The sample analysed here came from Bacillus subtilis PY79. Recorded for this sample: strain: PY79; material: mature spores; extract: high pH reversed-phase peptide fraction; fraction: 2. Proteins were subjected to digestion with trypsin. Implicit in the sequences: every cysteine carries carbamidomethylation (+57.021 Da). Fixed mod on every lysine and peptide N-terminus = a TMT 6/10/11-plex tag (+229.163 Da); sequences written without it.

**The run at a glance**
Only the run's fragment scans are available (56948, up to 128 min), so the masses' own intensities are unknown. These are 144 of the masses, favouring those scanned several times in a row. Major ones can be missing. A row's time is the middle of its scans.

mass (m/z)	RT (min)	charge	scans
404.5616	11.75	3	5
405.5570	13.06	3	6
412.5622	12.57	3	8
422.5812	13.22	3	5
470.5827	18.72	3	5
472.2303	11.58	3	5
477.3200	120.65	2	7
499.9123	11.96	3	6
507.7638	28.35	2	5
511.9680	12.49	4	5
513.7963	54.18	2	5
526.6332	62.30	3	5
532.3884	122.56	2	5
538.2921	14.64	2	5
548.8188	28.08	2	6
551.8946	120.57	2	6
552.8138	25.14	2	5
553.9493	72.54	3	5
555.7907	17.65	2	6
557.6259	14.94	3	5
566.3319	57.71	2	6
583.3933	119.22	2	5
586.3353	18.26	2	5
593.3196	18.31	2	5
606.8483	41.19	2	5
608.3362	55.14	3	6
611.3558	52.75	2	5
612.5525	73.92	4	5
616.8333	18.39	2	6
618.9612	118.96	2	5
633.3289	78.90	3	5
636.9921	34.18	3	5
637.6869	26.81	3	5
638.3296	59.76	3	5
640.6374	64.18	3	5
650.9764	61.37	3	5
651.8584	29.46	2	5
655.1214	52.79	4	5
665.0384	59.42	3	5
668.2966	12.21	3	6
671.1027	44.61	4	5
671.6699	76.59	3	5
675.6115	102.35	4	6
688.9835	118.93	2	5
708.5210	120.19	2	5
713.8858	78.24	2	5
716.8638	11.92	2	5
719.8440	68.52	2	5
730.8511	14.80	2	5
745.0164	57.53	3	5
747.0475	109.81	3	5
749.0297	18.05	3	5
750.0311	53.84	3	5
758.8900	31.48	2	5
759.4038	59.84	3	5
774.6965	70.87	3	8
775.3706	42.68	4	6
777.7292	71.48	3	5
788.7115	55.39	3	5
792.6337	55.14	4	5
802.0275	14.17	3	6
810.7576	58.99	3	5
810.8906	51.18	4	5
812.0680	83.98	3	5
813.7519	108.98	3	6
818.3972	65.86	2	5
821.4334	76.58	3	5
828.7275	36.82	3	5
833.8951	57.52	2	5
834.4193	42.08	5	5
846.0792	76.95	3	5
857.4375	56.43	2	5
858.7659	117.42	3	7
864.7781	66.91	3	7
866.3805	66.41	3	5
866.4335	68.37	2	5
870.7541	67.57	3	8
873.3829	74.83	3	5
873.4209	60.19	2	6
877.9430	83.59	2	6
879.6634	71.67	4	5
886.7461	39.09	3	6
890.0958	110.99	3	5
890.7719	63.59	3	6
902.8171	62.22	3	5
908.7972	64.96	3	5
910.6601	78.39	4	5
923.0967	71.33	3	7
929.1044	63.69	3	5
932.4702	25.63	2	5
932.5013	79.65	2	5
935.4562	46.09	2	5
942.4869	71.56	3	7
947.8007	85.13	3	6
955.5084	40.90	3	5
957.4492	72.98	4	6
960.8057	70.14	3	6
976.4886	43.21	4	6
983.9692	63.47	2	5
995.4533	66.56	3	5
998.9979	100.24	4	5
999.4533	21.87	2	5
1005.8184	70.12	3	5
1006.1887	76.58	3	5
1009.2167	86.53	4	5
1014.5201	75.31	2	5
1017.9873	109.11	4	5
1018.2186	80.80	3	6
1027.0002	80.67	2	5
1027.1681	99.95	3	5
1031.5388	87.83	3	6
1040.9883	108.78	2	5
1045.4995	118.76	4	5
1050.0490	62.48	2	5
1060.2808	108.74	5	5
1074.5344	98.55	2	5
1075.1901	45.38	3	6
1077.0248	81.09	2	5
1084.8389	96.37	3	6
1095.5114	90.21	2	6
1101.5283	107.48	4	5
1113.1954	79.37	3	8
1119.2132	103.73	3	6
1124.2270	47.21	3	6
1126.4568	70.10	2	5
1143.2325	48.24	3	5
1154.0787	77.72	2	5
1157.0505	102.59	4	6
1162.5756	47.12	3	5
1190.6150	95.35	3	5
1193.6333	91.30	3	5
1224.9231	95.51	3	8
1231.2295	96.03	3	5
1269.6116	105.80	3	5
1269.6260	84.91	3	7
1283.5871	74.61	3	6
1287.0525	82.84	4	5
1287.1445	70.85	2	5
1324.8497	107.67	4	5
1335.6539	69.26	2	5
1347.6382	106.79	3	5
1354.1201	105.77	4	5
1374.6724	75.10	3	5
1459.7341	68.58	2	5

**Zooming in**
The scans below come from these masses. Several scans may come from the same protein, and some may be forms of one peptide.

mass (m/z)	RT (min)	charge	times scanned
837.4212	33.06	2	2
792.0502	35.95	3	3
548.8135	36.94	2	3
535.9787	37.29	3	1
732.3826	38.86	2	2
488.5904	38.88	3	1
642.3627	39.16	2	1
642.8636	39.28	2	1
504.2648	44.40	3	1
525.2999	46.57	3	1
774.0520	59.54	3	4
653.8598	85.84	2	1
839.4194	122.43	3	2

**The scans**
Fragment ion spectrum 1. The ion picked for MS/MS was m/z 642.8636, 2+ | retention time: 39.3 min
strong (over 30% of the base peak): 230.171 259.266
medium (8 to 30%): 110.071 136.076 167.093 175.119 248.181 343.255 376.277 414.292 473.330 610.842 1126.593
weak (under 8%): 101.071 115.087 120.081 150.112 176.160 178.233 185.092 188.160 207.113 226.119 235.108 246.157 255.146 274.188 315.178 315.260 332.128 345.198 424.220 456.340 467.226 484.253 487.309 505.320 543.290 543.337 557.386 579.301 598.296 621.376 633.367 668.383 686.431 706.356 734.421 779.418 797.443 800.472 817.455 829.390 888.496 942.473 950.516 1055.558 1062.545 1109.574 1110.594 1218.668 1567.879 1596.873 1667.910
Peaks accounted for:
m/z 175.119: y1
m/z 484.253: y4
m/z 598.296: y5
m/z 343.255: b1
m/z 456.340: b2
m/z 557.386: b3
m/z 686.431: b4
m/z 800.472: b5
m/z 467.226: y4-17
m/z 315.260: a1
m/z 230.171: cleaved tag
Rank 1: LITENPPDR as its M+1 isotope - 0.80
From: Uncharacterized protein YqgT (yqgT, P54497), if the peptide is right

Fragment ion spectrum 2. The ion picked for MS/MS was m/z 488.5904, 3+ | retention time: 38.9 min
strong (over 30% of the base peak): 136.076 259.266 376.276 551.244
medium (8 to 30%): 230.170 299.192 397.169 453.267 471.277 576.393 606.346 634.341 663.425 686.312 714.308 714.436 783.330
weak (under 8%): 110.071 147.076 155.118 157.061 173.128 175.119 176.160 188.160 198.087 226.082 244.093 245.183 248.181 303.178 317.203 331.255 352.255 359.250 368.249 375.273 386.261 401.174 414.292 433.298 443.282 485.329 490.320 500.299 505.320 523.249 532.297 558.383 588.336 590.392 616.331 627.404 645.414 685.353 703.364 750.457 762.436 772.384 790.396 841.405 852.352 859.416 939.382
Peaks accounted for:
m/z 376.276: y1
m/z 245.183: y2^2
m/z 576.393: y3
m/z 663.425: y4
m/z 750.457: y5
m/z 397.169: b1
m/z 551.244: b3
m/z 714.308: b4
m/z 359.250: y1-17
m/z 558.383: y3-18
m/z 645.414: y4-18
m/z 453.267: b3-98
m/z 616.331: b4-98
m/z 703.364: b5-98
m/z 783.330: b5-18
m/z 790.396: b6-98
m/z 523.249: a3
m/z 686.312: a4
m/z 136.076: immonium Y
m/z 230.170: cleaved tag
Rank 1: S[+79.9663]PGYSSSIK - 0.99
From: Spore coat protein B (cotB, P07789)

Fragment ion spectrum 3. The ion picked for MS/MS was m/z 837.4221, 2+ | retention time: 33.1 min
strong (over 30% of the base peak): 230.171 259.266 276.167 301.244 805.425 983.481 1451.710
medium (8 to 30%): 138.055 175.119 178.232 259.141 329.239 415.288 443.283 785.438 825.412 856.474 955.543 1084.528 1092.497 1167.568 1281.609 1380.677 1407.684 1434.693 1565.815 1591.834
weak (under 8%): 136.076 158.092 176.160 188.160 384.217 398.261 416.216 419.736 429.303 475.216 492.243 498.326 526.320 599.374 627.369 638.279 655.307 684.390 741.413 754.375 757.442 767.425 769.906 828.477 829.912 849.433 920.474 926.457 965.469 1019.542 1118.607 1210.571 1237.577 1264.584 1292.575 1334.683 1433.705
Peaks accounted for:
m/z 175.119: y1
m/z 276.167: y2
m/z 492.243: y4
m/z 655.307: y5
m/z 754.375: y6
m/z 825.412: y7
m/z 926.457: y8
m/z 983.481: y9
m/z 1084.528: y10
m/z 329.239: b1
m/z 443.283: b2
m/z 849.433: b6
m/z 920.474: b7
m/z 1019.542: b8
m/z 158.092: y1-17
m/z 259.141: y2-17
m/z 475.216: y4-17
m/z 638.279: y5-17
m/z 965.469: y9-18
m/z 1167.568: y11-64
m/z 1281.609: y12-64
m/z 526.320: b3-64
m/z 627.369: b4-64
m/z 684.390: b5-64
m/z 785.438: b6-64
m/z 856.474: b7-64
m/z 955.543: b8-64
m/z 1118.607: b9-64
m/z 1334.683: b11-64
m/z 1380.677: b11-18
m/z 301.244: a1
m/z 415.288: a2
m/z 805.425: parent-64^2
m/z 136.076: immonium Y
m/z 230.171: cleaved tag
Rank 1: VNM[+15.9949]TGTAVYSETR - 0.99
From: Uncharacterized isomerase YfhB (yfhB, O31570)

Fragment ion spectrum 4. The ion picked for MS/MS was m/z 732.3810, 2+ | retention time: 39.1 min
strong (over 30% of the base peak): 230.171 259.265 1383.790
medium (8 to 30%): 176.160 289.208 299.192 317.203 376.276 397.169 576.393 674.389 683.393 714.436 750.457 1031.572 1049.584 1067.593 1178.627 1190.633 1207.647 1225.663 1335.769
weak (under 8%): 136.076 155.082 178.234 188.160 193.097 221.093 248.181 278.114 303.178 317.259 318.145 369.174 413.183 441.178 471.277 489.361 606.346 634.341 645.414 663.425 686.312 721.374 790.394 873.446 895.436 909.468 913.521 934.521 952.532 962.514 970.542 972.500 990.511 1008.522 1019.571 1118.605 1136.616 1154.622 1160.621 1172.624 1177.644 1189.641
The same neutral mass as scan 2, at another charge and at about the same time. The peaks in common include that scan's b1, y1, y3, y4 and y5.
Peaks accounted for:
m/z 376.276: y1
m/z 489.361: y2
m/z 576.393: y3
m/z 663.425: y4
m/z 750.457: y5
m/z 913.521: y6
m/z 970.542: y7
m/z 1067.593: y8
m/z 397.169: b1
m/z 645.414: y4-18
m/z 952.532: y7-18
m/z 1049.584: y8-18
m/z 790.394: b6-98
m/z 990.511: b8-98
m/z 369.174: a1
m/z 683.393: parent-98^2
m/z 318.145: PGY internal
m/z 136.076: immonium Y
m/z 230.171: cleaved tag
Rank 1: S[+79.9663]PGYSSSIK - 0.99
From: Spore coat protein B (cotB, P07789)

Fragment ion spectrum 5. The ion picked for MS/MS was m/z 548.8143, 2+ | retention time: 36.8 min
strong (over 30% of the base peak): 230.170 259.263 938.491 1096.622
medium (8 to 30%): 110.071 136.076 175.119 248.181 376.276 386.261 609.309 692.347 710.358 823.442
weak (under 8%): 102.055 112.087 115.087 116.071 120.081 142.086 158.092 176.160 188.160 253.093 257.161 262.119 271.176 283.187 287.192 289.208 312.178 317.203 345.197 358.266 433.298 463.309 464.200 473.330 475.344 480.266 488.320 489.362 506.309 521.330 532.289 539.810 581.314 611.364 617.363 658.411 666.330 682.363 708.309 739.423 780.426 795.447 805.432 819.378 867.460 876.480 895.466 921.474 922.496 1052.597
Peaks accounted for:
m/z 175.119: y1
m/z 488.320: y4
m/z 617.363: y5
m/z 780.426: y6
m/z 317.203: b1
m/z 480.266: b2
m/z 609.309: b3
m/z 710.358: b4
m/z 823.442: b5
m/z 158.092: y1-17
m/z 257.161: y2-17
m/z 692.347: b4-18
m/z 805.432: b5-18
m/z 289.208: a1
m/z 581.314: a3
m/z 682.363: a4
m/z 795.447: a5
m/z 539.810: parent-18^2
m/z 1096.622: parent
m/z 102.055: immonium E
m/z 112.087: immonium R-17
m/z 136.076: immonium Y
m/z 230.170: cleaved tag
Rank 1: SYETIVR - 0.99
From: Spore coat protein B (cotB, P07789)

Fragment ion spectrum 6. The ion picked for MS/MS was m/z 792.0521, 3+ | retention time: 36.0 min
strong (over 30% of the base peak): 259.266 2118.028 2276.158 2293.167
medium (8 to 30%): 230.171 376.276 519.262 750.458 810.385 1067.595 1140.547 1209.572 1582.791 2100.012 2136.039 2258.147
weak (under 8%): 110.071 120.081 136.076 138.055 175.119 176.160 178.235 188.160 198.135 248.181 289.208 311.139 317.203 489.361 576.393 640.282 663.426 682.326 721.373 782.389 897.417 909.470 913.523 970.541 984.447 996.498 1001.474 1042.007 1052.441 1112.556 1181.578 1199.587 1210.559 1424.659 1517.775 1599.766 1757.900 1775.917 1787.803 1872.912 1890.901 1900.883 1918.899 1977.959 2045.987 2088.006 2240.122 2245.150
Compared with scan 2, this peptide measures about 910.39 Da heavier. Shared peaks include scan 2's y1, y3, y4 and y5.
Peaks accounted for:
m/z 376.276: y1
m/z 489.361: y2
m/z 576.393: y3
m/z 663.426: y4
m/z 750.458: y5
m/z 913.523: y6
m/z 970.541: y7
m/z 1067.595: y8
m/z 317.203: b1
m/z 519.262: b3
m/z 682.326: b4
m/z 810.385: b5
m/z 897.417: b6
m/z 984.447: b7
m/z 1140.547: b8
m/z 1757.900: y14-98
m/z 1209.572: b9-98
m/z 1787.803: b15-98
m/z 1900.883: b16-98
m/z 289.208: a1
m/z 782.389: a5
m/z 1112.556: a8
m/z 136.076: immonium Y
m/z 230.171: cleaved tag
Rank 1: SSDYQSSRS[+79.9663]PGYSSSIK - 0.99
From: Spore coat protein B (cotB, P07789)

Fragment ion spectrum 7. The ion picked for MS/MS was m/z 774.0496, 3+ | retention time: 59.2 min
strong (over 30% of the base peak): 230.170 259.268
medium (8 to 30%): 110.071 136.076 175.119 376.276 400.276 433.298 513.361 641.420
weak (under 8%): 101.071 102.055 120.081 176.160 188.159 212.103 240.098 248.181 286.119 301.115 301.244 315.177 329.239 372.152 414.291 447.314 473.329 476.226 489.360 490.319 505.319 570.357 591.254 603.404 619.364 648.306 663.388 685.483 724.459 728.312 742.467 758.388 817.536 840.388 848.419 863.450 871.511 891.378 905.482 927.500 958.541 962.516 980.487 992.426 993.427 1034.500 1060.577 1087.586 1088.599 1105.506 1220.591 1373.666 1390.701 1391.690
Peaks accounted for:
m/z 175.119: y1
m/z 476.226: y3
m/z 591.254: y4
m/z 728.312: y5
m/z 891.378: y6
m/z 992.426: y7
m/z 1105.506: y8
m/z 329.239: b1
m/z 400.276: b2
m/z 513.361: b3
m/z 641.420: b4
m/z 742.467: b5
m/z 871.511: b6
m/z 958.541: b7
m/z 1087.586: b8
m/z 724.459: b5-18
m/z 301.244: a1
m/z 101.071: immonium Q
m/z 102.055: immonium E
m/z 110.071: immonium H
m/z 136.076: immonium Y
m/z 230.170: cleaved tag
Rank 1: VAIQTESEQITYHDWDR - 0.99
From: Uncharacterized acyl--CoA ligase YhfT (yhfT, O07619)

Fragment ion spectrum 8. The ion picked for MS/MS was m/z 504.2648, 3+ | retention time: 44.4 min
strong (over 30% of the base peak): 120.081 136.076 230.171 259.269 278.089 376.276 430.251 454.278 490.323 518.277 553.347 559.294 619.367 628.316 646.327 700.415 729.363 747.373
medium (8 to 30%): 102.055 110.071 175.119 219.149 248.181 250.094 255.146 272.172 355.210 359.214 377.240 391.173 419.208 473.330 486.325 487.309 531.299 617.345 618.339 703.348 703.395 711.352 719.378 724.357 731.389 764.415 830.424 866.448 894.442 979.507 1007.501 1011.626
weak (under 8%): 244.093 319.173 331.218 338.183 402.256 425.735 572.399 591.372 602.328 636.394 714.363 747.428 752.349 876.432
Peaks accounted for:
m/z 175.119: y1
m/z 272.172: y2
m/z 419.208: y3
m/z 518.277: y4
m/z 617.345: y5
m/z 764.415: y6
m/z 359.214: b1
m/z 430.251: b2
m/z 559.294: b3
m/z 646.327: b4
m/z 747.373: b5
m/z 894.442: b6
m/z 255.146: y2-17
m/z 355.210: y3-64
m/z 454.278: y4-64
m/z 553.347: y5-64
m/z 700.415: y6-64
m/z 628.316: b4-18
m/z 729.363: b5-18
m/z 876.432: b6-18
m/z 331.218: a1
m/z 402.256: a2
m/z 531.299: a3
m/z 719.378: a5
m/z 866.448: a6
m/z 102.055: immonium E
m/z 120.081: immonium F
m/z 230.171: cleaved tag
Rank 1: EAESTFVVM[+15.9949]PR - 0.99
From: Probable ATP-dependent helicase YpvA (ypvA, P50831)

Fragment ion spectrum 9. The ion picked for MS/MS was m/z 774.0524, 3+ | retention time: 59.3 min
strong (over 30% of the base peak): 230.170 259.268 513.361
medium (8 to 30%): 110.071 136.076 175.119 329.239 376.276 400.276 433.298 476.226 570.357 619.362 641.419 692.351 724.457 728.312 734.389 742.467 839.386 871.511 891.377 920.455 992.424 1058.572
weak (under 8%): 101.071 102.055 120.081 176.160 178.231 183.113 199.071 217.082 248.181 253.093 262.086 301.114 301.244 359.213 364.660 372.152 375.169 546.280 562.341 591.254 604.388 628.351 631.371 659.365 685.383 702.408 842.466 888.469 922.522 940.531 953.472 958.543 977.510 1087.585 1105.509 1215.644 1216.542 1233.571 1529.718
The same precursor as scan 7 and at about the same time. Shared peaks include scan 7's b8, y1, y3, y4, y5, y6, y7 and y8.
Peaks accounted for:
m/z 175.119: y1
m/z 476.226: y3
m/z 591.254: y4
m/z 728.312: y5
m/z 364.660: y5^2
m/z 891.377: y6
m/z 992.424: y7
m/z 1105.509: y8
m/z 1233.571: y9
m/z 329.239: b1
m/z 400.276: b2
m/z 513.361: b3
m/z 641.419: b4
m/z 742.467: b5
m/z 871.511: b6
m/z 958.543: b7
m/z 1087.585: b8
m/z 1215.644: b9
m/z 1216.542: y9-17
m/z 724.457: b5-18
m/z 940.531: b7-18
m/z 301.244: a1
m/z 199.071: ES-18 internal
m/z 217.082: ES internal
m/z 253.093: HD internal
m/z 101.071: immonium Q
m/z 102.055: immonium E
m/z 110.071: immonium H
m/z 136.076: immonium Y
m/z 230.170: cleaved tag
Rank 1: VAIQTESEQITYHDWDR - 0.99
From: Uncharacterized acyl--CoA ligase YhfT (yhfT, O07619)

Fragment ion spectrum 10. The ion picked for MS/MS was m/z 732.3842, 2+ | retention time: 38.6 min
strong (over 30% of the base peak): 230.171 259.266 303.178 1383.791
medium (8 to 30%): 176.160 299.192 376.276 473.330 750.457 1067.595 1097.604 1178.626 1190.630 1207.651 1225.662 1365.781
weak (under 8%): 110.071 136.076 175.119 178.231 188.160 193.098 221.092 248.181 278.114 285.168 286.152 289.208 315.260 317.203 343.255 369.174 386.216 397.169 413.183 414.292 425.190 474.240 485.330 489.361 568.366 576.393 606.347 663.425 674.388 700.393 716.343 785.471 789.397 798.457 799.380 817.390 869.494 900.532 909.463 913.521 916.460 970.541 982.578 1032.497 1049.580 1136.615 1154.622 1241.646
The same neutral mass as scan 2, in a different charge state and at about the same time. Shared peaks include scan 2's b1, y1, y3, y4 and y5.
Peaks accounted for:
m/z 376.276: y1
m/z 489.361: y2
m/z 576.393: y3
m/z 663.425: y4
m/z 750.457: y5
m/z 913.521: y6
m/z 970.541: y7
m/z 1067.595: y8
m/z 397.169: b1
m/z 1049.580: y8-18
m/z 369.174: a1
m/z 136.076: immonium Y
m/z 230.171: cleaved tag
Rank 1: S[+79.9663]PGYSSSIK - 0.99
From: Spore coat protein B (cotB, P07789)

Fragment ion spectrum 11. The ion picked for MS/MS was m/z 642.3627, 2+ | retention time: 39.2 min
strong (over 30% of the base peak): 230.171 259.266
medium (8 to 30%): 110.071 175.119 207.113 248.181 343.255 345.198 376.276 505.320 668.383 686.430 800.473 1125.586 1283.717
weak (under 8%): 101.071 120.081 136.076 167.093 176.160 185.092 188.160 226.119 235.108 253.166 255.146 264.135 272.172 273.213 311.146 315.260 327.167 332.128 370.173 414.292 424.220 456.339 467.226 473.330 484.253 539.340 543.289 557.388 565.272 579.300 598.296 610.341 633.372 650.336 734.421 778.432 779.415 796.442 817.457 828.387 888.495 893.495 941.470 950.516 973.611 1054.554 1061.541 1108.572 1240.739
Peaks accounted for:
m/z 175.119: y1
m/z 484.253: y4
m/z 598.296: y5
m/z 828.387: y7
m/z 941.470: y8
m/z 343.255: b1
m/z 456.339: b2
m/z 557.388: b3
m/z 686.430: b4
m/z 800.473: b5
m/z 370.173: y3-17
m/z 467.226: y4-17
m/z 315.260: a1
m/z 1283.717: parent
m/z 230.171: cleaved tag
Rank 1: LITENPPDR - 0.99
From: Uncharacterized protein YqgT (yqgT, P54497)

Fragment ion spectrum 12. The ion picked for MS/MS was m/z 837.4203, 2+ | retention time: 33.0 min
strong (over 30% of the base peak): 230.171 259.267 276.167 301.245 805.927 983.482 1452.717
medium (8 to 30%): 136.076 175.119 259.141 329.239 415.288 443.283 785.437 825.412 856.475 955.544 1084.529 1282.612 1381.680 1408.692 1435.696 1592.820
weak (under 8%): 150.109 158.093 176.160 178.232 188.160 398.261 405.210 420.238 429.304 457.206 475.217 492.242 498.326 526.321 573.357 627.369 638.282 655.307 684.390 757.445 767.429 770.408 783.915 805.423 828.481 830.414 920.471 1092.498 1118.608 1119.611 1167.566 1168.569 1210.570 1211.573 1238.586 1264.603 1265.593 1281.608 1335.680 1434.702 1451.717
Same precursor as scan 3 and at about the same time. Shared peaks include scan 3's b7, y1, y2, y4, y5, y7, y9 and y10.
Peaks accounted for:
m/z 175.119: y1
m/z 276.167: y2
m/z 405.210: y3
m/z 492.242: y4
m/z 655.307: y5
m/z 825.412: y7
m/z 983.482: y9
m/z 1084.529: y10
m/z 329.239: b1
m/z 443.283: b2
m/z 920.471: b7
m/z 158.093: y1-17
m/z 259.141: y2-17
m/z 475.217: y4-17
m/z 638.282: y5-17
m/z 1167.566: y11-64
m/z 1281.608: y12-64
m/z 526.321: b3-64
m/z 627.369: b4-64
m/z 684.390: b5-64
m/z 785.437: b6-64
m/z 856.475: b7-64
m/z 955.544: b8-64
m/z 1118.608: b9-64
m/z 301.245: a1
m/z 415.288: a2
m/z 805.423: parent-64^2
m/z 136.076: immonium Y
m/z 230.171: cleaved tag
m/z 1119.611: b9-64+i
m/z 1168.569: y11-64+i
Rank 1: VNM[+15.9949]TGTAVYSETR - 0.99
From: Uncharacterized isomerase YfhB (yfhB, O31570)

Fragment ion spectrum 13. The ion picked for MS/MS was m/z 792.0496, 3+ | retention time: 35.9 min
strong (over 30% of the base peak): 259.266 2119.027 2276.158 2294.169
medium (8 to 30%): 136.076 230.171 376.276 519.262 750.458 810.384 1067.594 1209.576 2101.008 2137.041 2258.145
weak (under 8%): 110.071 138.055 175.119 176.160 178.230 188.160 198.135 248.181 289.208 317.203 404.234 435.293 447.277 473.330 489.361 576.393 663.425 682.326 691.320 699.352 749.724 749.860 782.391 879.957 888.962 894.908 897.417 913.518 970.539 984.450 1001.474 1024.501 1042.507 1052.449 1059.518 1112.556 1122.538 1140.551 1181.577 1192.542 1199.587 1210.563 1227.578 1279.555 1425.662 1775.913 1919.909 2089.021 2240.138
The same precursor as scan 6 and at about the same time. The peaks in common include that scan's y1, y2, y3, y4, y5, y6, y7 and y8.
Peaks accounted for:
m/z 376.276: y1
m/z 489.361: y2
m/z 576.393: y3
m/z 663.425: y4
m/z 750.458: y5
m/z 913.518: y6
m/z 970.539: y7
m/z 1067.594: y8
m/z 317.203: b1
m/z 404.234: b2
m/z 519.262: b3
m/z 682.326: b4
m/z 810.384: b5
m/z 897.417: b6
m/z 984.450: b7
m/z 1140.551: b8
m/z 1122.538: b8-18
m/z 1209.576: b9-98
m/z 289.208: a1
m/z 782.391: a5
m/z 1112.556: a8
m/z 136.076: immonium Y
m/z 230.171: cleaved tag
Rank 1: SSDYQSSRS[+79.9663]PGYSSSIK - 0.98
From: Spore coat protein B (cotB, P07789)

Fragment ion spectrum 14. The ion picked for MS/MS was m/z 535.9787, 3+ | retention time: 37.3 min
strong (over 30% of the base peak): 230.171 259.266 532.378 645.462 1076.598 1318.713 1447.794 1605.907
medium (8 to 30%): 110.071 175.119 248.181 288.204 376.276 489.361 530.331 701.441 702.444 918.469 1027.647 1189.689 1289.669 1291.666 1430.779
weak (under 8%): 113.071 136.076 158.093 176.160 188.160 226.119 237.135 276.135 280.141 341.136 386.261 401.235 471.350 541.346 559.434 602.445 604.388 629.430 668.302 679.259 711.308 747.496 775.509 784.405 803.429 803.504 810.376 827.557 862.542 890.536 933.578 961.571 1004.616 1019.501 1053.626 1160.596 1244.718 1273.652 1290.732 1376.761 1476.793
Peaks accounted for:
m/z 175.119: y1
m/z 288.204: y2
m/z 530.331: y4
m/z 803.429: y7
m/z 1019.501: y9
m/z 803.504: b3
m/z 890.536: b4
m/z 961.571: b5
m/z 1076.598: b6
m/z 1189.689: b7
m/z 158.093: y1-17
m/z 559.434: a1
m/z 775.509: a3
m/z 862.542: a4
m/z 933.578: a5
m/z 230.171: cleaved tag
Rank 1: KSESADLELR - 0.99
From: Uncharacterized isomerase YfhB (yfhB, O31570)

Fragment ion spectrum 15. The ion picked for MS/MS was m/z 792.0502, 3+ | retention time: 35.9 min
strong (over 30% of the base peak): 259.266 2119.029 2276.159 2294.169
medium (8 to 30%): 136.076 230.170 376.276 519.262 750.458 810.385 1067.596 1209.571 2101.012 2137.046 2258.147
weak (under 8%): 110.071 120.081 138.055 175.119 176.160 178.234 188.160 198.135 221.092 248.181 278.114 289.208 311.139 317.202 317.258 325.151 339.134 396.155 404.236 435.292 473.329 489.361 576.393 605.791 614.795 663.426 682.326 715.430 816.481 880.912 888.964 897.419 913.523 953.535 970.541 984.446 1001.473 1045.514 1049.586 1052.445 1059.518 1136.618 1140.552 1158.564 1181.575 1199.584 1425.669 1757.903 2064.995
Same precursor as scan 13 and at about the same time. Recurring here: that scan's y1, y2, y3, y4, y5, y6, y7 and y8.
Peaks accounted for:
m/z 376.276: y1
m/z 489.361: y2
m/z 576.393: y3
m/z 663.426: y4
m/z 750.458: y5
m/z 913.523: y6
m/z 970.541: y7
m/z 1067.596: y8
m/z 317.202: b1
m/z 404.236: b2
m/z 519.262: b3
m/z 682.326: b4
m/z 810.385: b5
m/z 897.419: b6
m/z 984.446: b7
m/z 1140.552: b8
m/z 1049.586: y8-18
m/z 1136.618: y9-98
m/z 1757.903: y14-98
m/z 1209.571: b9-98
m/z 289.208: a1
m/z 136.076: immonium Y
m/z 230.170: cleaved tag
Rank 1: SSDYQSSRS[+79.9663]PGYSSSIK - 0.99
From: Spore coat protein B (cotB, P07789)

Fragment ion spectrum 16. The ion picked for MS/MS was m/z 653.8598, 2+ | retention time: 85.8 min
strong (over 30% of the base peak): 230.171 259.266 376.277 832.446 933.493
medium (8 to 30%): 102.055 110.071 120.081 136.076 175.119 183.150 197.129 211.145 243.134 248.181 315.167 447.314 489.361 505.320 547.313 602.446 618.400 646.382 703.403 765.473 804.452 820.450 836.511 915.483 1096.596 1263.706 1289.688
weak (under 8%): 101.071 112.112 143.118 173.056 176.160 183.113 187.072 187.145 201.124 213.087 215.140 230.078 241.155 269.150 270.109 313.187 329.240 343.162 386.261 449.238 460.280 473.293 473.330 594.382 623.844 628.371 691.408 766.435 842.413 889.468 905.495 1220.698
Peaks accounted for:
m/z 329.240: b1
m/z 460.280: b2
m/z 547.313: b3
m/z 646.382: b4
m/z 703.403: b5
m/z 832.446: b6
m/z 933.493: b7
m/z 243.134: y2-18
m/z 628.371: b4-18
m/z 915.483: b7-18
m/z 804.452: a6
m/z 905.495: a7
m/z 102.055: immonium E
m/z 230.171: cleaved tag
Rank 1: VMSVGETIEL - 0.99
From: UPF0173 metal-dependent hydrolase YtkL (ytkL, Q795U4)

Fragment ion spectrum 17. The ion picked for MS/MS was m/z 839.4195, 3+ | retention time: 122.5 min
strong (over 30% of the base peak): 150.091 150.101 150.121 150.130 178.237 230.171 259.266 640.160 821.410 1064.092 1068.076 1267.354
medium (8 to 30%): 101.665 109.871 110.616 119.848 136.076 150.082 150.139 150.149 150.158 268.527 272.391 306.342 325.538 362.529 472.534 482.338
Peaks accounted for: nothing assigned
Rank 1: not identified

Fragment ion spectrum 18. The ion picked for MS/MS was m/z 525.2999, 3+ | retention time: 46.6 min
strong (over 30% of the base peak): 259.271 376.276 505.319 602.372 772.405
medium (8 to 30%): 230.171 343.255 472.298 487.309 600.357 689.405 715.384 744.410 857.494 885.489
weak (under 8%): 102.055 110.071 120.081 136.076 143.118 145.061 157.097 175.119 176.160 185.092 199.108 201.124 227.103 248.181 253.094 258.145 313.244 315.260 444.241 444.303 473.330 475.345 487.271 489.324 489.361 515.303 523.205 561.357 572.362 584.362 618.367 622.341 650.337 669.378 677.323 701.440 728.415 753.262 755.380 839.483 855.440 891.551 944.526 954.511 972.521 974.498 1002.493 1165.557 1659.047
Peaks accounted for:
m/z 376.276: y1
m/z 505.319: y2
m/z 602.372: y3
m/z 689.405: y4
m/z 487.309: y2-18
m/z 584.362: y3-18
m/z 157.097: SP-28 internal
m/z 185.092: SP internal
m/z 199.108: PE-28 internal
m/z 201.124: IS internal
m/z 227.103: PE internal
m/z 102.055: immonium E
m/z 120.081: immonium F
m/z 230.171: cleaved tag
Rank 1: FM[+15.9949]TFISPEK - 0.65
From: Sfp (sfp, B5AZX3), if the peptide is right

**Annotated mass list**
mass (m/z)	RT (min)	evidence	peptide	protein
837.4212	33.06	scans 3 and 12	VNM[+15.9949]TGTAVYSETR	yfhB
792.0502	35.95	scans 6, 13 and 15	SSDYQSSRS[+79.9663]PGYSSSIK	cotB
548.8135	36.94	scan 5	SYETIVR	cotB
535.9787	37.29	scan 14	KSESADLELR	yfhB
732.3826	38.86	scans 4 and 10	S[+79.9663]PGYSSSIK	cotB
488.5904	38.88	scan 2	S[+79.9663]PGYSSSIK	cotB
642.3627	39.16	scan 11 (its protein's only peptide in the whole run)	LITENPPDR	yqgT (rests on one peptide)
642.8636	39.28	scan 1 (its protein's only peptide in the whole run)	LITENPPDR as its M+1 isotope (uncertain)	yqgT, if the peptide is right (rests on one peptide)
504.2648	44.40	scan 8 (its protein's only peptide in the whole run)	EAESTFVVM[+15.9949]PR	ypvA (rests on one peptide)
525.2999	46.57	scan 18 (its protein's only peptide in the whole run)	FM[+15.9949]TFISPEK (uncertain)	sfp, if the peptide is right (rests on one peptide)
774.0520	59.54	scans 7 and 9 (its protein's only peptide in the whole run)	VAIQTESEQITYHDWDR	yhfT (rests on one peptide)
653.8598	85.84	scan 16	VMSVGETIEL	ytkL
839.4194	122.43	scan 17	unlabelled	-

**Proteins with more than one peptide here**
- Scans 2, 4, 5, 6, 10, 13 and 15: 3 peptides of Spore coat protein B (cotB, P07789). These scans cover residues 338-354 and 364-370 of its 380 residues.
- Scans 3, 12 and 14: 2 peptides of Uncharacterized isomerase YfhB (yfhB, O31570). These scans cover residues 53-62 and 277-289 of its 293 residues.